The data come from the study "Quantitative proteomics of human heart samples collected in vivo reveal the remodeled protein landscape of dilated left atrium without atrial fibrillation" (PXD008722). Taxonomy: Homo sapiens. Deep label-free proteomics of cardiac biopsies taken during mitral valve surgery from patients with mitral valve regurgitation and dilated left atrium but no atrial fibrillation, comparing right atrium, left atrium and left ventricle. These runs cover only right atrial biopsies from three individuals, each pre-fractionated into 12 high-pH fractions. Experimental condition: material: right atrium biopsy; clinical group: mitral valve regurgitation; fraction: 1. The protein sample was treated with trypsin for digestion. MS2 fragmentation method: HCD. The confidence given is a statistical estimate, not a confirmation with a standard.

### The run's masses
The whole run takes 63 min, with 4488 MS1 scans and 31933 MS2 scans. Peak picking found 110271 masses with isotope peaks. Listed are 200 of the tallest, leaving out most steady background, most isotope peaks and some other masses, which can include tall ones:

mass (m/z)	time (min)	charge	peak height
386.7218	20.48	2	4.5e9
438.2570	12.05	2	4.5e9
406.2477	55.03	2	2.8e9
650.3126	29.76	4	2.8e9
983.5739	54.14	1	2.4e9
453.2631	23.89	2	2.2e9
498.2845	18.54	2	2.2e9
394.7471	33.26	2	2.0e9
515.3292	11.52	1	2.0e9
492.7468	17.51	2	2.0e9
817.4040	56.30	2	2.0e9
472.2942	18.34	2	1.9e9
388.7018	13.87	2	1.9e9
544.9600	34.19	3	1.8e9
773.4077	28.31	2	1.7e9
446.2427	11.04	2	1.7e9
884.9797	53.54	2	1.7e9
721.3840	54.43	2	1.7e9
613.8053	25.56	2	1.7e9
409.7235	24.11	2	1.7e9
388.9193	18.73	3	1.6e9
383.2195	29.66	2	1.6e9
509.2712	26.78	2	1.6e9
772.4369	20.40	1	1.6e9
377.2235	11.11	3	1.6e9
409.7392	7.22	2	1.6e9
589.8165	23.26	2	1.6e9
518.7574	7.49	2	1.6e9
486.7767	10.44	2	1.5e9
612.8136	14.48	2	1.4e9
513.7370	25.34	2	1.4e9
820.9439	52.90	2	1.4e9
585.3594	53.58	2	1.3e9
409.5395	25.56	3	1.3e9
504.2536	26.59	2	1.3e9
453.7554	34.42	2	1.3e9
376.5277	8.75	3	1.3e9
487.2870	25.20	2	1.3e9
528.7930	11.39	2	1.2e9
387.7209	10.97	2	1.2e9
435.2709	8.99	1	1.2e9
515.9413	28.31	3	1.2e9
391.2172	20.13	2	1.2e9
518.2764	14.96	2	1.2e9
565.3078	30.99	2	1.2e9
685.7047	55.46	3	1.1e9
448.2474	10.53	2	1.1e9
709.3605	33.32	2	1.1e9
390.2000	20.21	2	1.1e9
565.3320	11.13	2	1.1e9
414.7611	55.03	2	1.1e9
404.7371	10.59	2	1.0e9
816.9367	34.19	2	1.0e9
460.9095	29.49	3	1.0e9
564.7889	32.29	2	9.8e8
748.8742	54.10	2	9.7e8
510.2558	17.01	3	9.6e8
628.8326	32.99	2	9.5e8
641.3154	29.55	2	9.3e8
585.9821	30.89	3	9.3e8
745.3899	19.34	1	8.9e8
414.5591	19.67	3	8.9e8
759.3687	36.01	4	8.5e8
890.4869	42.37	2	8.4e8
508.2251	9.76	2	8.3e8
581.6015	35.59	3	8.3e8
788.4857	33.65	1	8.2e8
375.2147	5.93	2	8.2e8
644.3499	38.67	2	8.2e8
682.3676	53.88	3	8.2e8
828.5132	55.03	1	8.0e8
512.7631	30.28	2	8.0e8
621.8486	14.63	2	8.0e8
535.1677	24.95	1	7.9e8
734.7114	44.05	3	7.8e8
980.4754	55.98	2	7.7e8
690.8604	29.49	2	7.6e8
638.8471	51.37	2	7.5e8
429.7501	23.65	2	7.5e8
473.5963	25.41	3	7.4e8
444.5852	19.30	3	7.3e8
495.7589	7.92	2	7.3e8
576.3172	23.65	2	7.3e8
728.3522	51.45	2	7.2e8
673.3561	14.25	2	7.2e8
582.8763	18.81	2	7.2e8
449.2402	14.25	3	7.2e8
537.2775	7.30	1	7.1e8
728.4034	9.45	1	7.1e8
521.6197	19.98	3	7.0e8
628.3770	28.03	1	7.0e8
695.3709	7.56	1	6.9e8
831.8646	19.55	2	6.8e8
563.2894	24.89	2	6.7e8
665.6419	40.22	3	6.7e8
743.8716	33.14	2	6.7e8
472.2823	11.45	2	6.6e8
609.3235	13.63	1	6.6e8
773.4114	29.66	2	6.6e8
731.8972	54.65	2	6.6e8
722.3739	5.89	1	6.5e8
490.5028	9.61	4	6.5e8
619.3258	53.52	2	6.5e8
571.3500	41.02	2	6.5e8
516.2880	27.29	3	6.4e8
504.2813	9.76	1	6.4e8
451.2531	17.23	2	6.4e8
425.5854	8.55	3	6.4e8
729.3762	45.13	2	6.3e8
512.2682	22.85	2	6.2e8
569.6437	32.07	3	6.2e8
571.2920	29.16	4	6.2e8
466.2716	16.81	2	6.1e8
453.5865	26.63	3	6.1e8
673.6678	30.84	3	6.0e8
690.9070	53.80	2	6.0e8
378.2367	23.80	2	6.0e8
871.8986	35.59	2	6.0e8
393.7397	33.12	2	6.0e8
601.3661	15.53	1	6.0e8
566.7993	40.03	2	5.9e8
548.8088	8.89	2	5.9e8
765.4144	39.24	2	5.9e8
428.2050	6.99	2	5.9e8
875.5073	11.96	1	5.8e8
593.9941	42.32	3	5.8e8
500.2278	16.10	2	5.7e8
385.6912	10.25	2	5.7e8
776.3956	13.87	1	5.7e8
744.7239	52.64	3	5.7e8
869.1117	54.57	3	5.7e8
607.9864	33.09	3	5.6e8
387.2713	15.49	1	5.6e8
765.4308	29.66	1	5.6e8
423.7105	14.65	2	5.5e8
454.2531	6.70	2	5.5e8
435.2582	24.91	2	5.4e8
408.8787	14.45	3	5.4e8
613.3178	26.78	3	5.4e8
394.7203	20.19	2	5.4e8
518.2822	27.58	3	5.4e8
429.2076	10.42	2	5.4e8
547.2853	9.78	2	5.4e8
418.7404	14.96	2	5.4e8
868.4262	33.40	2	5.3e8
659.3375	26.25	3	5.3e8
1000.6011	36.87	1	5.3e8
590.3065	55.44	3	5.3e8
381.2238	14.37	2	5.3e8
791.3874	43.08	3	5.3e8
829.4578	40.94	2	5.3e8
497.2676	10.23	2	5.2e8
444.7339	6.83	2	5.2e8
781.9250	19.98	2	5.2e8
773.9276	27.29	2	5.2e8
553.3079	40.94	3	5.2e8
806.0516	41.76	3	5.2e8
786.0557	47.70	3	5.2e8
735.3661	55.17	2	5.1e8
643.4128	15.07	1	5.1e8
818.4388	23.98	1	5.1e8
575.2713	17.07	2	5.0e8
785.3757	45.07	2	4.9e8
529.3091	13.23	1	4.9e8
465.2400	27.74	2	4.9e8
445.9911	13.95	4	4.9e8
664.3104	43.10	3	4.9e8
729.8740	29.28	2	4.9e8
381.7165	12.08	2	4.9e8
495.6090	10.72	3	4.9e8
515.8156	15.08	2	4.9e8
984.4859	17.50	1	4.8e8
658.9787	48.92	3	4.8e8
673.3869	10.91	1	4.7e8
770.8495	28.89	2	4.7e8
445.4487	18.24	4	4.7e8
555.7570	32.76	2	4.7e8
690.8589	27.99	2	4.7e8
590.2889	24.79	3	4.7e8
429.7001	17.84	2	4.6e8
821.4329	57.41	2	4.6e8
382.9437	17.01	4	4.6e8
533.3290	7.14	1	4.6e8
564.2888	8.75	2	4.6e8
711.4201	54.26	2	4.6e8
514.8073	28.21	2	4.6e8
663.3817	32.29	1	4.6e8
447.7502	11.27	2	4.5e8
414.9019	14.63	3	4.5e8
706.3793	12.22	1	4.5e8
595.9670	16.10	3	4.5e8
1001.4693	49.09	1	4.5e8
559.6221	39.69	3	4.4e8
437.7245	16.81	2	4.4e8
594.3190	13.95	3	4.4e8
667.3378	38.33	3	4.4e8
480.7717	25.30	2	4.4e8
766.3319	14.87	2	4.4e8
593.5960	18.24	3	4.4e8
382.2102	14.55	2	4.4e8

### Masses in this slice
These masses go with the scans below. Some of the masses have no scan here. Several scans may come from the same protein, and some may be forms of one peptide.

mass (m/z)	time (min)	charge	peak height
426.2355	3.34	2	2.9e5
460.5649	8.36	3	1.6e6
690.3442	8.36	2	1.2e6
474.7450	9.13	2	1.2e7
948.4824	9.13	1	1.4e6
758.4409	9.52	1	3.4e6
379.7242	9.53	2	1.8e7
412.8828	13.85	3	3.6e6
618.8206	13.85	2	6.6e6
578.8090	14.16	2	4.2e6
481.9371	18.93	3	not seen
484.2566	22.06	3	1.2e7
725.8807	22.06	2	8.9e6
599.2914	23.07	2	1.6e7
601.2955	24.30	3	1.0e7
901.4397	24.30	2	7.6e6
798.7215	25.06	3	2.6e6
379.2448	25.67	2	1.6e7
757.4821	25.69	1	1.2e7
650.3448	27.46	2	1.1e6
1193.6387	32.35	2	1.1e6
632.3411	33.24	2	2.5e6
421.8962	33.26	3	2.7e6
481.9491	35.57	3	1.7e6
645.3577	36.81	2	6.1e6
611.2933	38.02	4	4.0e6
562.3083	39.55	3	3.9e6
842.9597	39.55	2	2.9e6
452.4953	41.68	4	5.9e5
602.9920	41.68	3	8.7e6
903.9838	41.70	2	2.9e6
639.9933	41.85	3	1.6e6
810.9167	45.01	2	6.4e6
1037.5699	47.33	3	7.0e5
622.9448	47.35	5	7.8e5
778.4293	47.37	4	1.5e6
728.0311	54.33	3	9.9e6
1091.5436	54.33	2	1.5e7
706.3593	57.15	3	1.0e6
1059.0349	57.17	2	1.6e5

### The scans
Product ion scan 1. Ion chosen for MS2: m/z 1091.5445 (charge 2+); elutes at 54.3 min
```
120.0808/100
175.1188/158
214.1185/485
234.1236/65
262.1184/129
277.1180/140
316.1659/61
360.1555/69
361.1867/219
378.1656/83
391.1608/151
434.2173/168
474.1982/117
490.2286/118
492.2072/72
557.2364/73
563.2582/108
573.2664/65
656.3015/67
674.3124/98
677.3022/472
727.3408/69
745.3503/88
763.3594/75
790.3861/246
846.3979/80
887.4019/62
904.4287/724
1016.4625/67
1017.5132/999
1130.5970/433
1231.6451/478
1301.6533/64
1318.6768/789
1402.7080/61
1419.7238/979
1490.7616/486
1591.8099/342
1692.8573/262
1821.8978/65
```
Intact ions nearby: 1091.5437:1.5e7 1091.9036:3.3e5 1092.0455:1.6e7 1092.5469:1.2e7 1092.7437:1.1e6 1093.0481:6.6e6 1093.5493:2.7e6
Candidates, best first: {"VNFETTATSTILNINEC[Carbamidomethyl]VR": "99%"}
Explained peaks:
```
120.0808/100 F immonium
175.1188/158 y1
214.1185/485 b2
234.1236/65 internal-NF-CO
262.1184/129 internal-NF
277.1180/140 internal-FE
316.1659/61 ?
360.1555/69 internal-FET-H2O
361.1867/219 b3
378.1656/83 internal-FET
391.1608/151 internal-NFE
434.2173/168 y3
474.1982/117 ?
490.2286/118 b4
492.2072/72 internal-NFET
557.2364/73 ?
563.2582/108 y4
573.2664/65 b5-H2O
656.3015/67 ?
674.3124/98 b6-H2O
677.3022/472 y5
727.3408/69 ?
745.3503/88 b7-H2O
763.3594/75 b7
790.3861/246 y6
846.3979/80 b8-H2O
887.4019/62 y7-NH3
904.4287/724 y7
1016.4625/67 ?
1017.5132/999 y8
1130.5970/433 y9
1231.6451/478 y10
1301.6533/64 y11-NH3
1318.6768/789 y11
1402.7080/61 y12-NH3
1419.7238/979 y12
1490.7616/486 y13
1591.8099/342 y14
1692.8573/262 y15
1821.8978/65 y16
```

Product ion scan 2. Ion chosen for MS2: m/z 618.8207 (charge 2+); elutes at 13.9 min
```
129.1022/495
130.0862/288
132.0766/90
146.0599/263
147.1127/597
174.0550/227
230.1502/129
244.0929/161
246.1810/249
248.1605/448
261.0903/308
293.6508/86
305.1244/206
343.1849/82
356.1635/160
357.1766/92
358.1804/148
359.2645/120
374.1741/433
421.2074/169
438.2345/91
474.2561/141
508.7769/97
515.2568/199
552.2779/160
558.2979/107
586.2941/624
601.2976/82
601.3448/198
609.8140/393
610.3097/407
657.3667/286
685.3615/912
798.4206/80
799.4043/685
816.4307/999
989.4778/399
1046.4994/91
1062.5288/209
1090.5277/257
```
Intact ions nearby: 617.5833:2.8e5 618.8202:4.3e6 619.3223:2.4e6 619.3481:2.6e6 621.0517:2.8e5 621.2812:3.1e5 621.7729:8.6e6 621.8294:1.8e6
Candidates, best first: {"RETQAVNW[Trp->Kynurenin]TK": "90%"}
Explained peaks:
```
129.1022/495 y1-H2O
130.0862/288 y1-NH3
132.0766/90 ?
146.0599/263 ?
147.1127/597 y1
174.0550/227 ?
230.1502/129 y2-H2O
244.0929/161 ?
246.1810/249 ?
248.1605/448 y2
261.0903/308 ?
293.6508/86 b5^2+
305.1244/206 internal-NW[Trp->Kynurenin]
343.1849/82 b6^2+
356.1635/160 ?
357.1766/92 ?
358.1804/148 ?
359.2645/120 ?
374.1741/433 ?
421.2074/169 y3-NH3
438.2345/91 y3
474.2561/141 ?
508.7769/97 ?
515.2568/199 b4
552.2779/160 y4
558.2979/107 a5
586.2941/624 b5
601.2976/82 ?
601.3448/198 ?
609.8140/393 precursor-H2O^2+
610.3097/407 precursor-NH3^2+
657.3667/286 a6
685.3615/912 b6
798.4206/80 ?
799.4043/685 b7
816.4307/999 ?
989.4778/399 b8
1046.4994/91 ?
1062.5288/209 y9-H2O
1090.5277/257 b9
```

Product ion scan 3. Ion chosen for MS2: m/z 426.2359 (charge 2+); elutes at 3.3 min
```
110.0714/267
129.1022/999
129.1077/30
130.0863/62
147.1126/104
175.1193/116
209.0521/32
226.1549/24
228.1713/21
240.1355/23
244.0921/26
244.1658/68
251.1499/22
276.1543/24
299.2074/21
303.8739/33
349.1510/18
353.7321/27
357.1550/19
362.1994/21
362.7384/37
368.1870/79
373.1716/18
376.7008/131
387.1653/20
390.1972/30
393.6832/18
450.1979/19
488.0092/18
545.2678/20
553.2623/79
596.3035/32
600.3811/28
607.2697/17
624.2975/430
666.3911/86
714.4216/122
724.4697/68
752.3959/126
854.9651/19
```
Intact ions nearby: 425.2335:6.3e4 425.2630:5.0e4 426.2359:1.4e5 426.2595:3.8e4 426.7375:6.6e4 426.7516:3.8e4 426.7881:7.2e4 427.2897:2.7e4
Candidates, best first: {"VKAYNEK": "99%"}
Explained peaks:
```
110.0714/267 ?
129.1022/999 y1-H2O
129.1077/30 ?
130.0863/62 y1-NH3
147.1126/104 y1
175.1193/116 ?
209.0521/32 ?
226.1549/24 ?
228.1713/21 b2
240.1355/23 ?
244.0921/26 ?
244.1658/68 ?
251.1499/22 ?
276.1543/24 y2
299.2074/21 b3
303.8739/33 ?
349.1510/18 internal-AYN
353.7321/27 ?
357.1550/19 ?
362.1994/21 ?
362.7384/37 ?
368.1870/79 y6-NH3^2+
373.1716/18 y3-NH3
376.7008/131 y6^2+
387.1653/20 ?
390.1972/30 y3
393.6832/18 ?
450.1979/19 ?
488.0092/18 ?
545.2678/20 ?
553.2623/79 y4
596.3035/32 ?
600.3811/28 ?
607.2697/17 y5-NH3
624.2975/430 y5
666.3911/86 ?
714.4216/122 ?
724.4697/68 ?
752.3959/126 y6
854.9651/19 ?
```

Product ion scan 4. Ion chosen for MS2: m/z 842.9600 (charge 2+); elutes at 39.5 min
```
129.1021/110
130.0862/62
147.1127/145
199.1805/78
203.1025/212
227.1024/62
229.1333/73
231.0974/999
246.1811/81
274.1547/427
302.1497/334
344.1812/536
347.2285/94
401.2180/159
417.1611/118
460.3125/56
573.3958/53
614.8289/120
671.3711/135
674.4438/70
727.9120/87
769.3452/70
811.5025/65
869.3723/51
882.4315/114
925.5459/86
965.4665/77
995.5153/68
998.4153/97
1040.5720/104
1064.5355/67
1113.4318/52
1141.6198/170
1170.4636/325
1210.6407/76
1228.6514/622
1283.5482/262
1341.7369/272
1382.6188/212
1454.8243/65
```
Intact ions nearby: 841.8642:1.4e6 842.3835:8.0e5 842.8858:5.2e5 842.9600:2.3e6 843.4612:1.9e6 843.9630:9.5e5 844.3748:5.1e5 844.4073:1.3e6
Candidates, best first: {"TEIISTDNHTLLTVK": "99%"}
Explained peaks:
```
129.1021/110 y1-H2O
130.0862/62 y1-NH3
147.1127/145 y1
199.1805/78 ?
203.1025/212 a2
227.1024/62 ?
229.1333/73 ?
231.0974/999 b2
246.1811/81 y2
274.1547/427 ?
302.1497/334 ?
344.1812/536 b3
347.2285/94 y3
401.2180/159 ?
417.1611/118 ?
460.3125/56 y4
573.3958/53 y5
614.8289/120 y11^2+
671.3711/135 y12^2+
674.4438/70 y6
727.9120/87 y13^2+
769.3452/70 ?
811.5025/65 y7
869.3723/51 ?
882.4315/114 ?
925.5459/86 y8
965.4665/77 ?
995.5153/68 ?
998.4153/97 ?
1040.5720/104 y9
1064.5355/67 ?
1113.4318/52 ?
1141.6198/170 y10
1170.4636/325 ?
1210.6407/76 y11-H2O
1228.6514/622 y11
1283.5482/262 ?
1341.7369/272 y12
1382.6188/212 ?
1454.8243/65 y13
```

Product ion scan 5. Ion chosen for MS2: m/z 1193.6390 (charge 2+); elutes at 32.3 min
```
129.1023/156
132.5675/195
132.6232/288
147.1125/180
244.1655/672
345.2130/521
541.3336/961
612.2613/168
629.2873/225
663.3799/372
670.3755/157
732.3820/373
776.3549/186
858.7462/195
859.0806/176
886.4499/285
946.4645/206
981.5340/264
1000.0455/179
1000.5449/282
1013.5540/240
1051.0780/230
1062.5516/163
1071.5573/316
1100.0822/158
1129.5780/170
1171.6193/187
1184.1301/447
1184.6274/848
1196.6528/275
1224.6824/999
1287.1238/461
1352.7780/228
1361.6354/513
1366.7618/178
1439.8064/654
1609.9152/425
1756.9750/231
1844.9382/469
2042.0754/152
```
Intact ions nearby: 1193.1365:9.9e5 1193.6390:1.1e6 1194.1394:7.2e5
Candidates, best first: {"VSAENQFGISKPLKSEEPVTPK selected as M+1": "99%"}
Explained peaks:
```
129.1023/156 y1-H2O
132.5675/195 ?
132.6232/288 ?
147.1125/180 y1
244.1655/672 y2
345.2130/521 y3
541.3336/961 y5
612.2613/168 b6-NH3
629.2873/225 b6
663.3799/372 ?
670.3755/157 y6
732.3820/373 ?
776.3549/186 b7
858.7462/195 ?
859.0806/176 ?
886.4499/285 y8
946.4645/206 b9
981.5340/264 ?
1000.0455/179 y18^2+
1000.5449/282 y18^2+ iso1
1013.5540/240 ?
1051.0780/230 ?
1062.5516/163 b20-H2O^2+
1071.5573/316 b20^2+
1100.0822/158 y20^2+
1129.5780/170 ?
1171.6193/187 ?
1184.1301/447 precursor-H2O^2+
1184.6274/848 precursor-NH3^2+
1196.6528/275 ?
1224.6824/999 y11
1287.1238/461 ?
1352.7780/228 y12
1361.6354/513 ?
1366.7618/178 ?
1439.8064/654 y13
1609.9152/425 y15
1756.9750/231 y16
1844.9382/469 b17
2042.0754/152 ?
```

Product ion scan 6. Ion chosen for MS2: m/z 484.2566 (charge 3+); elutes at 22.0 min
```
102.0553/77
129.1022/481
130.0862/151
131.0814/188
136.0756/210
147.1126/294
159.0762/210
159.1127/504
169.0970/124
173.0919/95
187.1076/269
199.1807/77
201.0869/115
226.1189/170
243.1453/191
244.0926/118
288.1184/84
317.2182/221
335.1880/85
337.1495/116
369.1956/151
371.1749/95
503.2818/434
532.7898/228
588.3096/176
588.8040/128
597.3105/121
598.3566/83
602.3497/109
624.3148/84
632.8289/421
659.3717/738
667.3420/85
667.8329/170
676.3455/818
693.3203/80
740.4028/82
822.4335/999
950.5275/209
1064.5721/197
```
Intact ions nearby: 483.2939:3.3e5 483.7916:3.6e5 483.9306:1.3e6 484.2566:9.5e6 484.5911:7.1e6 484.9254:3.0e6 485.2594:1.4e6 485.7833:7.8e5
Candidates, best first: {"VSAENKYGVGEGLK": "99%"}
Explained peaks:
```
102.0553/77 E immonium
129.1022/481 y1-H2O
130.0862/151 y1-NH3
131.0814/188 internal-SA-CO
136.0756/210 Y immonium
147.1126/294 y1
159.0762/210 internal-SA
159.1127/504 y3^2+
169.0970/124 b2-H2O
173.0919/95 internal-AE-CO
187.1076/269 b2
199.1807/77 ?
201.0869/115 internal-AE
226.1189/170 ?
243.1453/191 internal-NK
244.0926/118 internal-EN
288.1184/84 internal-SAE
317.2182/221 y3
335.1880/85 ?
337.1495/116 ?
369.1956/151 ?
371.1749/95 ?
503.2818/434 y5
532.7898/228 y10^2+
588.3096/176 y11-H2O^2+
588.8040/128 y11-NH3^2+
597.3105/121 y11^2+
598.3566/83 ?
602.3497/109 y6
624.3148/84 y12-NH3^2+
632.8289/421 y12^2+
659.3717/738 y7
667.3420/85 y13-H2O^2+
667.8329/170 y13-NH3^2+
676.3455/818 y13^2+
693.3203/80 ?
740.4028/82 ?
822.4335/999 y8
950.5275/209 y9
1064.5721/197 y10
```

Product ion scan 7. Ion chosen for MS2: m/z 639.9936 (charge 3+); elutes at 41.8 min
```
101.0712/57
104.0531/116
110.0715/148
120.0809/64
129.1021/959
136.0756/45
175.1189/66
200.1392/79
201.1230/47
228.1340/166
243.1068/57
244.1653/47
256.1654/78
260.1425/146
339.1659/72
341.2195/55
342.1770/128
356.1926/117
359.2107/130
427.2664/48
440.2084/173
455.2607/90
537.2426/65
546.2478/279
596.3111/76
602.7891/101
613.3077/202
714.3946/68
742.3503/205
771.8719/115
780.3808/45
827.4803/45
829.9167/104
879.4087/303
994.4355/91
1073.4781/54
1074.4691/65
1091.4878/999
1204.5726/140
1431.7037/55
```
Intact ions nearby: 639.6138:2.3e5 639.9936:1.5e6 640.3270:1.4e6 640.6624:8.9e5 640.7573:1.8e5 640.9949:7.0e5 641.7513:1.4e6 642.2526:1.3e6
Candidates, best first: {"MKVQNLLPDHEYQFR": "99%"}
Explained peaks:
```
101.0712/57 Q immonium
104.0531/116 M immonium
110.0715/148 H immonium
120.0809/64 F immonium
129.1021/959 ?
136.0756/45 Y immonium
175.1189/66 y1
200.1392/79 internal-VQ-CO
201.1230/47 ?
228.1340/166 internal-VQ
243.1068/57 internal-QN
244.1653/47 ?
256.1654/78 ?
260.1425/146 b2
339.1659/72 ?
341.2195/55 internal-NLL
342.1770/128 internal-VQN
356.1926/117 internal-QNL
359.2107/130 b3
427.2664/48 ?
440.2084/173 y6^2+
455.2607/90 internal-VQNL
537.2426/65 y8-H2O^2+
546.2478/279 y8^2+
596.3111/76 y14^3+
602.7891/101 y9^2+
613.3077/202 y4
714.3946/68 b6
742.3503/205 y5
771.8719/115 y12-NH3^2+
780.3808/45 y12^2+
827.4803/45 b7
829.9167/104 y13^2+
879.4087/303 y6
994.4355/91 y7
1073.4781/54 y8-H2O
1074.4691/65 y8-NH3
1091.4878/999 y8
1204.5726/140 y9
1431.7037/55 y11
```

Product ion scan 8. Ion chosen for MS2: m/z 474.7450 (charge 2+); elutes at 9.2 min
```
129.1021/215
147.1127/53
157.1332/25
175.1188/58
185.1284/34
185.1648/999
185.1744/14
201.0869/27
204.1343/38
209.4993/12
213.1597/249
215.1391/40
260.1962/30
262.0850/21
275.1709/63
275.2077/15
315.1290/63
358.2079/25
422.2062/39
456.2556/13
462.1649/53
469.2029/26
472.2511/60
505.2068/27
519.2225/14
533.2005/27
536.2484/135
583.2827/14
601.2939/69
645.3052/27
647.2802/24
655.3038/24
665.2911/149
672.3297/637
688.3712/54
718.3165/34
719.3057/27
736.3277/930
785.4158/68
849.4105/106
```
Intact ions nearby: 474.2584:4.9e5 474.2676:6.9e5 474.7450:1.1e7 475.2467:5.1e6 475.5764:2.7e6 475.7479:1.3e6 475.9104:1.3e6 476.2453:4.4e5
Candidates, best first: {"VIAENM[Oxidation]AGK": "99%"}
Explained peaks:
```
129.1021/215 y1-H2O
147.1127/53 y1
157.1332/25 internal-IA-CO
175.1188/58 ?
185.1284/34 internal-IA
185.1648/999 a2
185.1744/14 ?
201.0869/27 internal-AE
204.1343/38 y2
209.4993/12 ?
213.1597/249 b2
215.1391/40 ?
260.1962/30 ?
262.0850/21 internal-NM[Oxidation]
275.1709/63 y3
275.2077/15 ?
315.1290/63 internal-AEN
358.2079/25 y4-CH4SO
422.2062/39 y4
456.2556/13 ?
462.1649/53 internal-AENM[Oxidation]
469.2029/26 ?
472.2511/60 y5-CH4SO
505.2068/27 ?
519.2225/14 y5-NH3
533.2005/27 ?
536.2484/135 y5
583.2827/14 ?
601.2939/69 y6-CH4SO
645.3052/27 ?
647.2802/24 y6-H2O
655.3038/24 ?
665.2911/149 y6
672.3297/637 y7-CH4SO
688.3712/54 ?
718.3165/34 y7-H2O
719.3057/27 y7-NH3
736.3277/930 y7
785.4158/68 y8-CH4SO
849.4105/106 y8
```

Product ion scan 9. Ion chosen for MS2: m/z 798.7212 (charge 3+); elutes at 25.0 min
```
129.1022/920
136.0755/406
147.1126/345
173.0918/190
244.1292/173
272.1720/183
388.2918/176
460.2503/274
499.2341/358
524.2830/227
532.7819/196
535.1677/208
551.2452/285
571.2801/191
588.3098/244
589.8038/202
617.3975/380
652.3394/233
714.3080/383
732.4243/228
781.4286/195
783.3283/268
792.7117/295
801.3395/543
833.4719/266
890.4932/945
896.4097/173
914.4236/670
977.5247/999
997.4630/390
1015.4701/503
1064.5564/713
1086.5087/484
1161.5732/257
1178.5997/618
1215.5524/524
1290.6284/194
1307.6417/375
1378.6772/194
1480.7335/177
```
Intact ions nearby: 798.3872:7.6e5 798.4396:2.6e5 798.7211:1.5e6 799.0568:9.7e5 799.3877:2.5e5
Candidates, best first: {"KDSGYYSLTAENSSGTDTQKIK selected as M+1": "99%"}
Explained peaks:
```
129.1022/920 y1-H2O
136.0755/406 Y immonium
147.1126/345 y1
173.0918/190 internal-TA
244.1292/173 b2
272.1720/183 ?
388.2918/176 y3
460.2503/274 ?
499.2341/358 b9-H2O^2+
524.2830/227 ?
532.7819/196 y10^2+
535.1677/208 ?
551.2452/285 b5
571.2801/191 ?
588.3098/244 ?
589.8038/202 y11^2+
617.3975/380 y5
652.3394/233 ?
714.3080/383 b6
732.4243/228 y6
781.4286/195 ?
783.3283/268 b7-H2O
792.7117/295 precursor-NH3^3+
801.3395/543 b7
833.4719/266 y7
890.4932/945 y8
896.4097/173 b8-H2O
914.4236/670 b8
977.5247/999 y9
997.4630/390 b9-H2O
1015.4701/503 b9
1064.5564/713 y10
1086.5087/484 b10
1161.5732/257 y11-NH3
1178.5997/618 y11
1215.5524/524 b11
1290.6284/194 ?
1307.6417/375 y12
1378.6772/194 y13
1480.7335/177 ?
```

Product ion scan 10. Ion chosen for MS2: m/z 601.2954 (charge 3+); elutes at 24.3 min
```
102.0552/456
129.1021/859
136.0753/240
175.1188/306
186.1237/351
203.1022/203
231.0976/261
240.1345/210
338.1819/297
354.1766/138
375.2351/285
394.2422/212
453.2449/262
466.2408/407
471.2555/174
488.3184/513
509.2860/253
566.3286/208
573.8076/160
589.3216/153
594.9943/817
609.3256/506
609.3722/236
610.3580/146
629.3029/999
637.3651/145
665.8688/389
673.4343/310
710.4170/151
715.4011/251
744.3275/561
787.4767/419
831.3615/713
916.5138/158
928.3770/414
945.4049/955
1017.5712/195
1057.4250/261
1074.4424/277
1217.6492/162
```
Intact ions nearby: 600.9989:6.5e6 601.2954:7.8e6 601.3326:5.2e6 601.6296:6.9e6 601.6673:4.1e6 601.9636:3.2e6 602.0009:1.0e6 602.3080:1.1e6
Candidates, best first: {"QKVTGLTENSDYQYR": "99%"}
Explained peaks:
```
102.0552/456 E immonium
129.1021/859 ?
136.0753/240 Y immonium
175.1188/306 y1
186.1237/351 ?
203.1022/203 internal-TE-CO
231.0976/261 internal-TE
240.1345/210 b2-NH3
338.1819/297 y2
354.1766/138 ?
375.2351/285 ?
394.2422/212 ?
453.2449/262 ?
466.2408/407 y3
471.2555/174 ?
488.3184/513 ?
509.2860/253 ?
566.3286/208 ?
573.8076/160 ?
589.3216/153 ?
594.9943/817 ?
609.3256/506 ?
609.3722/236 b6-H2O
610.3580/146 b6-NH3
629.3029/999 y4
637.3651/145 ?
665.8688/389 ?
673.4343/310 ?
710.4170/151 b7-H2O
715.4011/251 ?
744.3275/561 y5
787.4767/419 ?
831.3615/713 y6
916.5138/158 ?
928.3770/414 y7-NH3
945.4049/955 y7
1017.5712/195 ?
1057.4250/261 y8-NH3
1074.4424/277 y8
1217.6492/162 ?
```

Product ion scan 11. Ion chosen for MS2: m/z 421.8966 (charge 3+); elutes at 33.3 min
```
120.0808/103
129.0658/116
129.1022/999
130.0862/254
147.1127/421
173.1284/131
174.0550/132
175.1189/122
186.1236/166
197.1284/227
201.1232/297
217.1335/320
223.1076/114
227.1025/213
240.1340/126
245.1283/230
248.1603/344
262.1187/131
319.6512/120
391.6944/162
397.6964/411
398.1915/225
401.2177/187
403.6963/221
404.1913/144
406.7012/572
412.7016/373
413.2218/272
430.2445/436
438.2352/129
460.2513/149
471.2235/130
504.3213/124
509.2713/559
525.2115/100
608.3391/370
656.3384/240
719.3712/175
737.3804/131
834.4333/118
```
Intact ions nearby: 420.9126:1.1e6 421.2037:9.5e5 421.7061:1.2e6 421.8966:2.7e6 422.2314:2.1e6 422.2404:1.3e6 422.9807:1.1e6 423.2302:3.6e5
Candidates, best first: {"GKPFPEVAW[Trp->Kynurenin]TK": "90%"}
Explained peaks:
```
120.0808/103 F immonium
129.0658/116 ?
129.1022/999 y1-H2O
130.0862/254 y1-NH3
147.1127/421 y1
173.1284/131 ?
174.0550/132 ?
175.1189/122 ?
186.1236/166 b2
197.1284/227 ?
201.1232/297 ?
217.1335/320 ?
223.1076/114 ?
227.1025/213 ?
240.1340/126 ?
245.1283/230 ?
248.1603/344 y2
262.1187/131 ?
319.6512/120 ?
391.6944/162 ?
397.6964/411 ?
398.1915/225 ?
401.2177/187 ?
403.6963/221 ?
404.1913/144 ?
406.7012/572 ?
412.7016/373 ?
413.2218/272 b4-NH3
430.2445/436 b4
438.2352/129 y3
460.2513/149 ?
471.2235/130 internal-PFPE
504.3213/124 ?
509.2713/559 y4
525.2115/100 ?
608.3391/370 y5
656.3384/240 b6
719.3712/175 y6-H2O
737.3804/131 y6
834.4333/118 y7
```

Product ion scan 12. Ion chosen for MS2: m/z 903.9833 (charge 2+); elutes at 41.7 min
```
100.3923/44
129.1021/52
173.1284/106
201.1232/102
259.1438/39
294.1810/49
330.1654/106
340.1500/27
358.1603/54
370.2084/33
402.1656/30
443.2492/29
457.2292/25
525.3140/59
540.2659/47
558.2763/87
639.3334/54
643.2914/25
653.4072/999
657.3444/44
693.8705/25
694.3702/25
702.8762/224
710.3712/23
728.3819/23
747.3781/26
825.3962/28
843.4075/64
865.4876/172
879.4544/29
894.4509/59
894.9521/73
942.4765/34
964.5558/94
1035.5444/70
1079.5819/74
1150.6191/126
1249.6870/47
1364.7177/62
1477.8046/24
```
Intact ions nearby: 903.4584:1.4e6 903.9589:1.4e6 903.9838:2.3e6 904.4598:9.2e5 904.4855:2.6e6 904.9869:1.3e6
Candidates, best first: {"TVELDVADVPDPPRGVK": "99%"}
Explained peaks:
```
100.3923/44 ?
129.1021/52 y1-H2O
173.1284/106 a2
201.1232/102 b2
259.1438/39 ?
294.1810/49 ?
330.1654/106 b3
340.1500/27 internal-ELD-H2O
358.1603/54 internal-ELD
370.2084/33 ?
402.1656/30 ?
443.2492/29 b4
457.2292/25 internal-VELD
525.3140/59 ?
540.2659/47 b5-H2O
558.2763/87 b5
639.3334/54 b6-H2O
643.2914/25 ?
653.4072/999 y6
657.3444/44 b6
693.8705/25 ?
694.3702/25 ?
702.8762/224 ?
710.3712/23 b7-H2O
728.3819/23 b7
747.3781/26 ?
825.3962/28 b8-H2O
843.4075/64 b8
865.4876/172 y8
879.4544/29 ?
894.4509/59 ?
894.9521/73 ?
942.4765/34 b9
964.5558/94 y9
1035.5444/70 ?
1079.5819/74 y10
1150.6191/126 y11
1249.6870/47 y12
1364.7177/62 y13
1477.8046/24 y14
```

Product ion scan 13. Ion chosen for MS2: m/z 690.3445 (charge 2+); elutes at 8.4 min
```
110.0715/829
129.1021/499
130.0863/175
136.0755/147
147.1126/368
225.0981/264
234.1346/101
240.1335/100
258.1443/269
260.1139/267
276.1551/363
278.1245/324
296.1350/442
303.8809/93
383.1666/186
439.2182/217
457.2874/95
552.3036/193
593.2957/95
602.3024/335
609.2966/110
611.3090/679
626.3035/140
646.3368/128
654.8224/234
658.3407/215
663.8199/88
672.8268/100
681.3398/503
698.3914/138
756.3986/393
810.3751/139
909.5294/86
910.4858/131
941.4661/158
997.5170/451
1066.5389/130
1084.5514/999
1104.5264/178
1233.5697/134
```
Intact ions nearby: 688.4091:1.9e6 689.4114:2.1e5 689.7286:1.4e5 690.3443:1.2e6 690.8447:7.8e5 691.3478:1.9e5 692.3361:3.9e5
Candidates, best first: {"ASHSSTKELYEK": "99%"}
Explained peaks:
```
110.0715/829 H immonium
129.1021/499 y1-H2O
130.0863/175 y1-NH3
136.0755/147 Y immonium
147.1126/368 y1
225.0981/264 internal-SH
234.1346/101 ?
240.1335/100 ?
258.1443/269 y2-H2O
260.1139/267 ?
276.1551/363 y2
278.1245/324 b3-H2O
296.1350/442 b3
303.8809/93 ?
383.1666/186 b4
439.2182/217 y3
457.2874/95 ?
552.3036/193 y4
593.2957/95 ?
602.3024/335 y10-H2O^2+
609.2966/110 ?
611.3090/679 y10^2+
626.3035/140 ?
646.3368/128 ?
654.8224/234 y11^2+
658.3407/215 ?
663.8199/88 ?
672.8268/100 ?
681.3398/503 y5
698.3914/138 ?
756.3986/393 ?
810.3751/139 b8-H2O
909.5294/86 ?
910.4858/131 y7
941.4661/158 b9
997.5170/451 y8
1066.5389/130 y9-H2O
1084.5514/999 y9
1104.5264/178 b10
1233.5697/134 b11
```

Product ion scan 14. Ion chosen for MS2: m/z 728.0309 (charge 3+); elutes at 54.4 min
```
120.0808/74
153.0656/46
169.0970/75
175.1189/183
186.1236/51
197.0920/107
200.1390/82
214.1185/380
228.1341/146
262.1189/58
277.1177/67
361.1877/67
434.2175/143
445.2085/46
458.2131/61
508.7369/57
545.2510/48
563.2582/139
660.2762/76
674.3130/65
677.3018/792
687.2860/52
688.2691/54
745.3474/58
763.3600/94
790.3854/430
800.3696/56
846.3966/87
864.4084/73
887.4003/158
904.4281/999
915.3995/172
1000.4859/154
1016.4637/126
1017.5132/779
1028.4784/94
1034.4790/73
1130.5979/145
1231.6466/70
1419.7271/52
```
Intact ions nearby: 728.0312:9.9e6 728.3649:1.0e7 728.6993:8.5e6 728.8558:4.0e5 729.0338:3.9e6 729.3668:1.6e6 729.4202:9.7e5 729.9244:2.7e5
Same neutral mass as scan 1, at another charge and at about the same time. The peaks in common include that scan's y4, y5, y6, y7, y8, y9, y10 and y12.
Candidates, best first: {"VNFETTATSTILNINEC[Carbamidomethyl]VR": "99%"}
Explained peaks:
```
120.0808/74 F immonium
153.0656/46 ?
169.0970/75 ?
175.1189/183 y1
186.1236/51 a2
197.0920/107 b2-NH3
200.1390/82 internal-LN-CO
214.1185/380 b2
228.1341/146 internal-LN
262.1189/58 internal-NF
277.1177/67 internal-FE
361.1877/67 b3
434.2175/143 y3
445.2085/46 ?
458.2131/61 ?
508.7369/57 ?
545.2510/48 y4-H2O
563.2582/139 y4
660.2762/76 y5-NH3
674.3130/65 b6-H2O
677.3018/792 y5
687.2860/52 ?
688.2691/54 ?
745.3474/58 b7-H2O
763.3600/94 b7
790.3854/430 y6
800.3696/56 ?
846.3966/87 b8-H2O
864.4084/73 b8
887.4003/158 y7-NH3
904.4281/999 y7
915.3995/172 ?
1000.4859/154 y8-NH3
1016.4637/126 ?
1017.5132/779 y8
1028.4784/94 ?
1034.4790/73 b10-H2O
1130.5979/145 y9
1231.6466/70 y10
1419.7271/52 y12
```

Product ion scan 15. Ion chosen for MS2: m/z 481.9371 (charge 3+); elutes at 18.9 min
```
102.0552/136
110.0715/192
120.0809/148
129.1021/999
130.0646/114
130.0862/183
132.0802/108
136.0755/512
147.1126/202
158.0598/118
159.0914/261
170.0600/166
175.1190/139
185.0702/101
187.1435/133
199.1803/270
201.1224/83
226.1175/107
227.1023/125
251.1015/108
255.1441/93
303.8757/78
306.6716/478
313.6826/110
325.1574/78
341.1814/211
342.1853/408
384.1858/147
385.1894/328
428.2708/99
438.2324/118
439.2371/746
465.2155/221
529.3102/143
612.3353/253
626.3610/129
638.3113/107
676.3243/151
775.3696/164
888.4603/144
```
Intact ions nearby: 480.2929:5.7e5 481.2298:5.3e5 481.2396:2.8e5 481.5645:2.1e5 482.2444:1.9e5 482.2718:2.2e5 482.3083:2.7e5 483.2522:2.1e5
Candidates, best first: {"VNKTIIHDTQFK": "90%"}
Explained peaks:
```
102.0552/136 ?
110.0715/192 H immonium
120.0809/148 F immonium
129.1021/999 y1-H2O
130.0646/114 ?
130.0862/183 y1-NH3
132.0802/108 ?
136.0755/512 ?
147.1126/202 y1
158.0598/118 ?
159.0914/261 ?
170.0600/166 ?
175.1190/139 ?
185.0702/101 ?
187.1435/133 ?
199.1803/270 ?
201.1224/83 ?
226.1175/107 ?
227.1023/125 ?
251.1015/108 ?
255.1441/93 ?
303.8757/78 ?
306.6716/478 ?
313.6826/110 ?
325.1574/78 ?
341.1814/211 ?
342.1853/408 ?
384.1858/147 ?
385.1894/328 ?
428.2708/99 ?
438.2324/118 ?
439.2371/746 ?
465.2155/221 ?
529.3102/143 ?
612.3353/253 ?
626.3610/129 ?
638.3113/107 y5
676.3243/151 ?
775.3696/164 y6
888.4603/144 y7
```

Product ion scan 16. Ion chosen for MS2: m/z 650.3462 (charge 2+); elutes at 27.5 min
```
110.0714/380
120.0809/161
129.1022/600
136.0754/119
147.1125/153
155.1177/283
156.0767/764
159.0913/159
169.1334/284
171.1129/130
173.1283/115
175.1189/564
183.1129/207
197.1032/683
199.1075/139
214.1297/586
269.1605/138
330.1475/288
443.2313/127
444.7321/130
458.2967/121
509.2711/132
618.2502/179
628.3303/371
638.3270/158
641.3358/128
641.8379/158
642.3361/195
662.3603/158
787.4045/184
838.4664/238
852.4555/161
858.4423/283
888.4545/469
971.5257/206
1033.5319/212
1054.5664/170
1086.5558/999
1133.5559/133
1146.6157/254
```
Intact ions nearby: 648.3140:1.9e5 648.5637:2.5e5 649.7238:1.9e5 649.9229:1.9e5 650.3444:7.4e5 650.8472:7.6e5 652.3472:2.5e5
Candidates, best first: {"GRPTPEITWSR": "99%"}
Explained peaks:
```
110.0714/380 ?
120.0809/161 ?
129.1022/600 ?
136.0754/119 ?
147.1125/153 ?
155.1177/283 ?
156.0767/764 ?
159.0913/159 W immonium
169.1334/284 ?
171.1129/130 ?
173.1283/115 ?
175.1189/564 y1
183.1129/207 ?
197.1032/683 b2-NH3
199.1075/139 ?
214.1297/586 b2
269.1605/138 ?
330.1475/288 ?
443.2313/127 ?
444.7321/130 y7^2+
458.2967/121 ?
509.2711/132 ?
618.2502/179 ?
628.3303/371 ?
638.3270/158 b6
641.3358/128 precursor-H2O^2+
641.8379/158 precursor-H2O^2+ iso1
642.3361/195 precursor-H2O^2+ iso2
662.3603/158 y5
787.4045/184 ?
838.4664/238 ?
852.4555/161 b8
858.4423/283 ?
888.4545/469 y7
971.5257/206 ?
1033.5319/212 ?
1054.5664/170 ?
1086.5558/999 y9
1133.5559/133 ?
1146.6157/254 ?
```

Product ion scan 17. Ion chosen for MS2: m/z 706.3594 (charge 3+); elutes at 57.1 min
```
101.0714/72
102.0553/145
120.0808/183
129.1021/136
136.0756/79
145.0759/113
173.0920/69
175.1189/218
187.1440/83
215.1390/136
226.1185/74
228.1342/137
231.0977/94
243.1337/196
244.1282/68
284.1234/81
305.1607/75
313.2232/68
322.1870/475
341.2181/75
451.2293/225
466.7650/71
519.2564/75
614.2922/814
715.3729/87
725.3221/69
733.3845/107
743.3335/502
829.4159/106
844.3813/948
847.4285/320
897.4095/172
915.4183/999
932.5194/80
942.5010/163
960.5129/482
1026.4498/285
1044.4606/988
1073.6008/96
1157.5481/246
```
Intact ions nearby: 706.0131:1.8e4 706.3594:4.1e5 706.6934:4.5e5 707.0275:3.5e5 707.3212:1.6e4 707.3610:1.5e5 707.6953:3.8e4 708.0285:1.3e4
Candidates, best first: {"DKQFTIGGLLEATEYEFR": "98%"}
Explained peaks:
```
101.0714/72 Q immonium
102.0553/145 E immonium
120.0808/183 F immonium
129.1021/136 ?
136.0756/79 Y immonium
145.0759/113 ?
173.0920/69 internal-AT
175.1189/218 y1
187.1440/83 internal-TI-CO
215.1390/136 internal-TI
226.1185/74 y3^2+
228.1342/137 internal-IGG
231.0977/94 internal-TE
243.1337/196 internal-LE
244.1282/68 b2
284.1234/81 ?
305.1607/75 y2-NH3
313.2232/68 ?
322.1870/475 y2
341.2181/75 internal-IGGL
451.2293/225 y3
466.7650/71 ?
519.2564/75 b4
614.2922/814 y4
715.3729/87 b6-H2O
725.3221/69 y5-H2O
733.3845/107 b6
743.3335/502 y5
829.4159/106 b8-H2O
844.3813/948 y6
847.4285/320 b8
897.4095/172 y7-H2O
915.4183/999 y7
932.5194/80 a9
942.5010/163 b9-H2O
960.5129/482 b9
1026.4498/285 y8-H2O
1044.4606/988 y8
1073.6008/96 b10
1157.5481/246 y9
```

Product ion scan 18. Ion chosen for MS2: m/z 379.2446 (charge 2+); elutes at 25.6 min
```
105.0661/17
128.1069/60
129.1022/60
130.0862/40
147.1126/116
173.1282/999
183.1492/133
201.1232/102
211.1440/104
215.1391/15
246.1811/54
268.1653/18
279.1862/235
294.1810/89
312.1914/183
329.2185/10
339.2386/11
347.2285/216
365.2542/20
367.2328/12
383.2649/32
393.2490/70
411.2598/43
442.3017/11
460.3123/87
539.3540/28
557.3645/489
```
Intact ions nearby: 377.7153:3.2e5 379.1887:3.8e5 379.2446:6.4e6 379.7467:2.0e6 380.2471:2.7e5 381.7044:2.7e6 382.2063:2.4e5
Candidates, best first: {"SIPITVK": "95%"}
Explained peaks:
```
105.0661/17 ?
128.1069/60 ?
129.1022/60 y1-H2O
130.0862/40 y1-NH3
147.1126/116 y1
173.1282/999 a2
183.1492/133 internal-IP-CO
201.1232/102 b2
211.1440/104 internal-IP
215.1391/15 internal-IT
246.1811/54 y2
268.1653/18 ?
279.1862/235 y5^2+
294.1810/89 internal-PIT-H2O
312.1914/183 internal-PIT
329.2185/10 y3-H2O
339.2386/11 ?
347.2285/216 y3
365.2542/20 ?
367.2328/12 ?
383.2649/32 a4
393.2490/70 b4-H2O
411.2598/43 b4
442.3017/11 y4-H2O
460.3123/87 y4
539.3540/28 y5-H2O
557.3645/489 y5
```

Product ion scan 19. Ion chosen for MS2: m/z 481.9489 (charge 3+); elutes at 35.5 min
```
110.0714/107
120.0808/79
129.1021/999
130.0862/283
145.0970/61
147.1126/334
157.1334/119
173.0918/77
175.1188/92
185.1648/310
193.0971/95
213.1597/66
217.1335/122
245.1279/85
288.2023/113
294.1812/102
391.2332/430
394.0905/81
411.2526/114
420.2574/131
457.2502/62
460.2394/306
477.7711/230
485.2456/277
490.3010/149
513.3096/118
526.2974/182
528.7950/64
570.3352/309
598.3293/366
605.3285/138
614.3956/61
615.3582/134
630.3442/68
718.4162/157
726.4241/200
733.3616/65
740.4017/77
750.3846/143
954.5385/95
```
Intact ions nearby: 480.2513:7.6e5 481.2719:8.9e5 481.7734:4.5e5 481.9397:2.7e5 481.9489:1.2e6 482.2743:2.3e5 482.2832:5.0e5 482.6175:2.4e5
Candidates, best first: {"AREQLKIDVPFK": "99%"}
Explained peaks:
```
110.0714/107 ?
120.0808/79 F immonium
129.1021/999 y1-H2O
130.0862/283 y1-NH3
145.0970/61 ?
147.1126/334 y1
157.1334/119 ?
173.0918/77 ?
175.1188/92 ?
185.1648/310 ?
193.0971/95 ?
213.1597/66 ?
217.1335/122 internal-PF-CO
245.1279/85 internal-PF
288.2023/113 ?
294.1812/102 y2
391.2332/430 y3
394.0905/81 ?
411.2526/114 b7-H2O^2+
420.2574/131 b7^2+
457.2502/62 a4
460.2394/306 ?
477.7711/230 b8^2+
485.2456/277 b4
490.3010/149 y4
513.3096/118 ?
526.2974/182 ?
528.7950/64 ?
570.3352/309 a5
598.3293/366 b5
605.3285/138 y5
614.3956/61 ?
615.3582/134 ?
630.3442/68 ?
718.4162/157 y6
726.4241/200 b6
733.3616/65 ?
740.4017/77 ?
750.3846/143 ?
954.5385/95 b8
```

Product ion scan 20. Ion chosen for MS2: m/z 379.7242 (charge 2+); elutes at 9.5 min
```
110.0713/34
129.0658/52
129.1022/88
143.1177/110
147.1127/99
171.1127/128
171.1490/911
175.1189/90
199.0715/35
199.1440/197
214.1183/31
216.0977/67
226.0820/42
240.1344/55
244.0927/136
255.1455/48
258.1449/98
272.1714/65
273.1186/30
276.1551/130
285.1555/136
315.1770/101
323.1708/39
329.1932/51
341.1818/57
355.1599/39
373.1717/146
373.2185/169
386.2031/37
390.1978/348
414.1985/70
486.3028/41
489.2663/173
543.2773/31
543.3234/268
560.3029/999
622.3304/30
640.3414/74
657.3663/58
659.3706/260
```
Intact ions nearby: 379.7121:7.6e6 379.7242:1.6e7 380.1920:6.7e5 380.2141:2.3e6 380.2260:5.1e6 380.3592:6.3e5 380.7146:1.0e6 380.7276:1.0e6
Candidates, best first: {"VVAVNEK": "99%"}
Explained peaks:
```
110.0713/34 ?
129.0658/52 ?
129.1022/88 y1-H2O
143.1177/110 internal-VA-CO
147.1127/99 y1
171.1127/128 internal-VA
171.1490/911 a2
175.1189/90 ?
199.0715/35 ?
199.1440/197 b2
214.1183/31 internal-VN
216.0977/67 ?
226.0820/42 internal-NE-H2O
240.1344/55 ?
244.0927/136 internal-NE
255.1455/48 ?
258.1449/98 y2-H2O
272.1714/65 ?
273.1186/30 ?
276.1551/130 y2
285.1555/136 internal-AVN
315.1770/101 ?
323.1708/39 ?
329.1932/51 ?
341.1818/57 ?
355.1599/39 ?
373.1717/146 y3-NH3
373.2185/169 ?
386.2031/37 ?
390.1978/348 y3
414.1985/70 internal-AVNE
486.3028/41 ?
489.2663/173 y4
543.2773/31 y5-NH3
543.3234/268 ?
560.3029/999 y5
622.3304/30 ?
640.3414/74 ?
657.3663/58 ?
659.3706/260 y6
```
Probably co-isolated: TNGITPR, charge 2, m/z 379.71; its peaks: 175.1189 y1 | 216.0977 b2 | 272.1714 y2 | 273.1186 b3 | 373.2185 y3 | 386.2031 b4 | 486.3028 y4 | 543.3234 y5 | 657.3663 y6

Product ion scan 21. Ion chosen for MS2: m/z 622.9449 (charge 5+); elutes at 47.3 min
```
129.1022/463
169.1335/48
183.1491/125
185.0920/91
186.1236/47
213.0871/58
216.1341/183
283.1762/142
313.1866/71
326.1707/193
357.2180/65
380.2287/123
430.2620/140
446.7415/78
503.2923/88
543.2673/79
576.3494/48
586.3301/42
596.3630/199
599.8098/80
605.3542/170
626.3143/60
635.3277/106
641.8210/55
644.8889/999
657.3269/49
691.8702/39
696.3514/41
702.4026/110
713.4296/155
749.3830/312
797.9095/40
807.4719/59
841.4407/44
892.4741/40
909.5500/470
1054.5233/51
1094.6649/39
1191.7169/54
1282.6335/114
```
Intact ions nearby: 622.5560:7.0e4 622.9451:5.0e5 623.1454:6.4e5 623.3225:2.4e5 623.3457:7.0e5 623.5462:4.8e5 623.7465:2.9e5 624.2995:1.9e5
Candidates, best first: {"SKPSKPSEPM[Oxidation]LALDPIDPPGKPVPLNITR": "99%"}
Explained peaks:
```
129.1022/463 ?
169.1335/48 ?
183.1491/125 ?
185.0920/91 internal-PS
186.1236/47 y3-H2O^2+
213.0871/58 internal-DP
216.1341/183 b2
283.1762/142 internal-PGK
313.1866/71 b3
326.1707/193 internal-LDP
357.2180/65 y6^2+
380.2287/123 internal-PPGK
430.2620/140 y12^3+
446.7415/78 ?
503.2923/88 y4
543.2673/79 b10^2+
576.3494/48 internal-PPGKPV
586.3301/42 ?
596.3630/199 y11^2+
599.8098/80 b11^2+
605.3542/170 ?
626.3143/60 internal-PSKPSE
635.3277/106 b12^2+
641.8210/55 ?
644.8889/999 y12^2+
657.3269/49 internal-PM[Oxidation]LALD
691.8702/39 b13^2+
696.3514/41 ?
702.4026/110 y13^2+
713.4296/155 y6
749.3830/312 b14^2+
797.9095/40 b15^2+
807.4719/59 y15^2+
841.4407/44 b8
892.4741/40 ?
909.5500/470 y8
1054.5233/51 ?
1094.6649/39 y10
1191.7169/54 y11
1282.6335/114 ?
```

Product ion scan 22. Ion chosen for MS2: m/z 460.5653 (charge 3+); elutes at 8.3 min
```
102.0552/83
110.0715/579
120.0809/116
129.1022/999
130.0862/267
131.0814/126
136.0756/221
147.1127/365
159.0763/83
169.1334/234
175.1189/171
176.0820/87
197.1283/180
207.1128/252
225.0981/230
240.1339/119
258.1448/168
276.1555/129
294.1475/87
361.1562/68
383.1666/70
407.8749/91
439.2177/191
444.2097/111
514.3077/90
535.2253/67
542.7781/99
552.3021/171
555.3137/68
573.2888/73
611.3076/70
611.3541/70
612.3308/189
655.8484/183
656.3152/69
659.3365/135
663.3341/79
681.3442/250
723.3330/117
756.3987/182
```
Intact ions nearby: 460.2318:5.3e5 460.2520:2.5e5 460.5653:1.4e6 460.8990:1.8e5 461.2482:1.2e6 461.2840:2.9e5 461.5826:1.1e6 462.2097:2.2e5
Same neutral mass as scan 13, at another charge and at about the same time. Shared peaks include that scan's b4, y1, y2, y3, y4, y5 and y10^2+.
Candidates, best first: {"ASHSSTKELYEK": "99%"}
Explained peaks:
```
102.0552/83 E immonium
110.0715/579 H immonium
120.0809/116 ?
129.1022/999 y1-H2O
130.0862/267 y1-NH3
131.0814/126 a2
136.0756/221 Y immonium
147.1127/365 y1
159.0763/83 b2
169.1334/234 ?
175.1189/171 ?
176.0820/87 ?
197.1283/180 ?
207.1128/252 ?
225.0981/230 internal-SH
240.1339/119 ?
258.1448/168 y2-H2O
276.1555/129 y2
294.1475/87 ?
361.1562/68 ?
383.1666/70 b4
407.8749/91 y10^3+
439.2177/191 y3
444.2097/111 ?
514.3077/90 ?
535.2253/67 ?
542.7781/99 y9^2+
552.3021/171 y4
555.3137/68 ?
573.2888/73 ?
611.3076/70 y10^2+
611.3541/70 ?
612.3308/189 ?
655.8484/183 ?
656.3152/69 ?
659.3365/135 ?
663.3341/79 y5-H2O
681.3442/250 y5
723.3330/117 ?
756.3987/182 ?
```

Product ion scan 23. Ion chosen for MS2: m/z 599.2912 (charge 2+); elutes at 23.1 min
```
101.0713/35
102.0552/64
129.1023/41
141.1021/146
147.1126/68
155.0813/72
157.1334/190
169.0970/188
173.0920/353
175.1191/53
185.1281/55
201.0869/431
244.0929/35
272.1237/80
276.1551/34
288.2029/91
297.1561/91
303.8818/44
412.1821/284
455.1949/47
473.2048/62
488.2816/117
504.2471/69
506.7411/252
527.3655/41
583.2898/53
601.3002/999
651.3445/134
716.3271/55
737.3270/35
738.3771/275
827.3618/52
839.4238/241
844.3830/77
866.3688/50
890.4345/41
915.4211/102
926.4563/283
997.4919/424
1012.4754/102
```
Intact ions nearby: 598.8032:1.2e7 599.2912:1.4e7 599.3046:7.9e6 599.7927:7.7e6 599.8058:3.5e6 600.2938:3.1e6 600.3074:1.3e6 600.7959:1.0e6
Candidates, best first: {"AEASTSYAELR": "99%"}
Explained peaks:
```
101.0713/35 ?
102.0552/64 E immonium
129.1023/41 ?
141.1021/146 ?
147.1126/68 ?
155.0813/72 ?
157.1334/190 ?
169.0970/188 ?
173.0920/353 a2
175.1191/53 y1
185.1281/55 ?
201.0869/431 b2
244.0929/35 ?
272.1237/80 b3
276.1551/34 ?
288.2029/91 y2
297.1561/91 ?
303.8818/44 ?
412.1821/284 ?
455.1949/47 ?
473.2048/62 ?
488.2816/117 y4
504.2471/69 ?
506.7411/252 ?
527.3655/41 ?
583.2898/53 ?
601.3002/999 ?
651.3445/134 y5
716.3271/55 ?
737.3270/35 ?
738.3771/275 y6
827.3618/52 ?
839.4238/241 y7
844.3830/77 ?
866.3688/50 ?
890.4345/41 ?
915.4211/102 ?
926.4563/283 y8
997.4919/424 y9
1012.4754/102 ?
```

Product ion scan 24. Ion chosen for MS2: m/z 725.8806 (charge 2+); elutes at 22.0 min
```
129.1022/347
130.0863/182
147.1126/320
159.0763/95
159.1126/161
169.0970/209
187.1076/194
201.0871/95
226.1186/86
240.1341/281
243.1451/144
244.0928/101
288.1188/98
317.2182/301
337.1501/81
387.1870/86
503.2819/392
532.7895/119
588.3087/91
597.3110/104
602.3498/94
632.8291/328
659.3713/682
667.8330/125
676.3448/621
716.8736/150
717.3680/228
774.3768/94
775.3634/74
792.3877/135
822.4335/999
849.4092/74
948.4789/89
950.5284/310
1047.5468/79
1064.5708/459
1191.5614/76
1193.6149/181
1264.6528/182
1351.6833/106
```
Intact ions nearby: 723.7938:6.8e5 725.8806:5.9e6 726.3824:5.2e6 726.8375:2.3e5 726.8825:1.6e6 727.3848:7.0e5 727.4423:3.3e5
The same neutral mass as scan 6, at another charge and at about the same time. Shared peaks include scan 6's y7, y8, y9, y10, y10^2+, y11^2+, y12^2+ and y13^2+.
Candidates, best first: {"VSAENKYGVGEGLK": "99%"}
Explained peaks:
```
129.1022/347 y1-H2O
130.0863/182 y1-NH3
147.1126/320 y1
159.0763/95 internal-SA
159.1126/161 a2
169.0970/209 b2-H2O
187.1076/194 b2
201.0871/95 internal-AE
226.1186/86 ?
240.1341/281 b3-H2O
243.1451/144 internal-NK
244.0928/101 internal-EN
288.1188/98 internal-SAE
317.2182/301 y3
337.1501/81 ?
387.1870/86 b4
503.2819/392 y5
532.7895/119 y10^2+
588.3087/91 y11-H2O^2+
597.3110/104 y11^2+
602.3498/94 y6
632.8291/328 y12^2+
659.3713/682 y7
667.8330/125 y13-NH3^2+
676.3448/621 y13^2+
716.8736/150 precursor-H2O^2+
717.3680/228 precursor-NH3^2+
774.3768/94 b7-H2O
775.3634/74 b7-NH3
792.3877/135 b7
822.4335/999 y8
849.4092/74 b8
948.4789/89 b9
950.5284/310 y9
1047.5468/79 y10-NH3
1064.5708/459 y10
1191.5614/76 b12
1193.6149/181 y11
1264.6528/182 y12
1351.6833/106 y13
```

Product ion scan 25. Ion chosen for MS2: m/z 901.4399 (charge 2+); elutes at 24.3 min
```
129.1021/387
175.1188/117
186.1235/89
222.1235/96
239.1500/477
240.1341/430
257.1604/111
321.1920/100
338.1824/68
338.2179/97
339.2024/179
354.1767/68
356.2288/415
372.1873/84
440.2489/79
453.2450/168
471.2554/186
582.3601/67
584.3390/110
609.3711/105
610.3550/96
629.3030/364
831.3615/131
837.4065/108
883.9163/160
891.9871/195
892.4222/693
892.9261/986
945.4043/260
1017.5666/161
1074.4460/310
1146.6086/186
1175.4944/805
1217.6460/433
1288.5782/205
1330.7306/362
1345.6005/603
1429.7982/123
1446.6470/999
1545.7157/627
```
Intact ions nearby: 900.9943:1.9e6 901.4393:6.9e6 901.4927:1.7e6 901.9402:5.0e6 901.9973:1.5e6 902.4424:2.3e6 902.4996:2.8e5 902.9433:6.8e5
Same neutral mass as scan 10, at another charge and at about the same time. Recurring here: that scan's y1, y2, y4, y6, y7 and y8.
Candidates, best first: {"QKVTGLTENSDYQYR": "99%"}
Explained peaks:
```
129.1021/387 ?
175.1188/117 y1
186.1235/89 ?
222.1235/96 ?
239.1500/477 b2-H2O
240.1341/430 b2-NH3
257.1604/111 b2
321.1920/100 ?
338.1824/68 y2
338.2179/97 b3-H2O
339.2024/179 b3-NH3
354.1767/68 ?
356.2288/415 b3
372.1873/84 ?
440.2489/79 b4-NH3
453.2450/168 ?
471.2554/186 ?
582.3601/67 ?
584.3390/110 ?
609.3711/105 b6-H2O
610.3550/96 b6-NH3
629.3030/364 y4
831.3615/131 y6
837.4065/108 y14^2+
883.9163/160 ?
891.9871/195 ?
892.4222/693 ?
892.9261/986 precursor-NH3^2+
945.4043/260 y7
1017.5666/161 ?
1074.4460/310 y8
1146.6086/186 ?
1175.4944/805 y9
1217.6460/433 ?
1288.5782/205 y10
1330.7306/362 ?
1345.6005/603 y11
1429.7982/123 ?
1446.6470/999 y12
1545.7157/627 y13
```

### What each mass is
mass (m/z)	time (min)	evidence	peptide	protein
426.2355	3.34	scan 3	VKAYNEK	TTN
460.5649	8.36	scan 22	ASHSSTKELYEK	TTN
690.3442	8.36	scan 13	ASHSSTKELYEK	TTN
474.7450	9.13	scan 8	VIAENM[Oxidation]AGK	TTN
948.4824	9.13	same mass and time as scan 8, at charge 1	VIAENM[Oxidation]AGK	TTN
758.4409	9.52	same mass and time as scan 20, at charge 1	VVAVNEK	TTN
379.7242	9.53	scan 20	VVAVNEK	TTN
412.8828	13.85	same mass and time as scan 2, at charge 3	RETQAVNW[Trp->Kynurenin]TK	TTN
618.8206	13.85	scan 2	RETQAVNW[Trp->Kynurenin]TK	TTN
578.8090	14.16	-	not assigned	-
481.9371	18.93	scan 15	VNKTIIHDTQFK	TTN
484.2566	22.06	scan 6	VSAENKYGVGEGLK	TTN
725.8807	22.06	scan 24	VSAENKYGVGEGLK	TTN
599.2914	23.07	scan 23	AEASTSYAELR	TTN
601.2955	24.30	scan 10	QKVTGLTENSDYQYR	TTN
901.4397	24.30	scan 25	QKVTGLTENSDYQYR	TTN
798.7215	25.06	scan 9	KDSGYYSLTAENSSGTDTQKIK selected as M+1	TTN
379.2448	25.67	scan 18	SIPITVK	TTN (or a close relative)
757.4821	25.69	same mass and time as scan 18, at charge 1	SIPITVK	TTN (or a close relative)
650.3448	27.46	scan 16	GRPTPEITWSR	TTN
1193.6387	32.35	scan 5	VSAENQFGISKPLKSEEPVTPK selected as M+1	TTN
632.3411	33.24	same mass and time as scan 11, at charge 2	GKPFPEVAW[Trp->Kynurenin]TK	TTN
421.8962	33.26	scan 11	GKPFPEVAW[Trp->Kynurenin]TK	TTN
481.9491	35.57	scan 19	AREQLKIDVPFK	TTN
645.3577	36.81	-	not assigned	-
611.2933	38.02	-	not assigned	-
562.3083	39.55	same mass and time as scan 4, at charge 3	TEIISTDNHTLLTVK	TTN
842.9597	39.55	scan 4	TEIISTDNHTLLTVK	TTN
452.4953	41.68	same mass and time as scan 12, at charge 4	TVELDVADVPDPPRGVK	TTN
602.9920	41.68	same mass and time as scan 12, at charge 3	TVELDVADVPDPPRGVK	TTN
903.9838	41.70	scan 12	TVELDVADVPDPPRGVK	TTN
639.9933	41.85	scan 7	MKVQNLLPDHEYQFR	TTN
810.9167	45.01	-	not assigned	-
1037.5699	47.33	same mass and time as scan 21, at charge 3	SKPSKPSEPM[Oxidation]LALDPIDPPGKPVPLNITR	TTN
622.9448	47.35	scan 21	SKPSKPSEPM[Oxidation]LALDPIDPPGKPVPLNITR	TTN
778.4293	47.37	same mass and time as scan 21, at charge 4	SKPSKPSEPM[Oxidation]LALDPIDPPGKPVPLNITR	TTN
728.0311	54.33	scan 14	VNFETTATSTILNINEC[Carbamidomethyl]VR	TTN
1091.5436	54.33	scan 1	VNFETTATSTILNINEC[Carbamidomethyl]VR	TTN
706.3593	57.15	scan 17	DKQFTIGGLLEATEYEFR	TTN
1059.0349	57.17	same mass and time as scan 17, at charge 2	DKQFTIGGLLEATEYEFR	TTN

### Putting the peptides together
- Scans 1, 2, 3, 4, 5, 6, 7, 8, 9, 10, 11, 12, 13, 14, 15, 16, 17, 18, 19, 20, 21, 22, 23, 24 and 25: 21 peptides of Titin (TTN, Q8WZ42). These scans cover residues 19154-19164, 19382-19396, 19891-19912, 20454-20463, 21077-21090, 22039-22057, 22260-22297, 24130-24136, 24399-24410, 24977-24987, 25212-25218, 25718-25724, 26335-26346, 26763-26777, 28052-28066, 31229-31250, 31414-31431, 32040-32056, 32166-32177 and 33096-33106 of its 34350 residues. 1 of the peptides could also come from a close relative.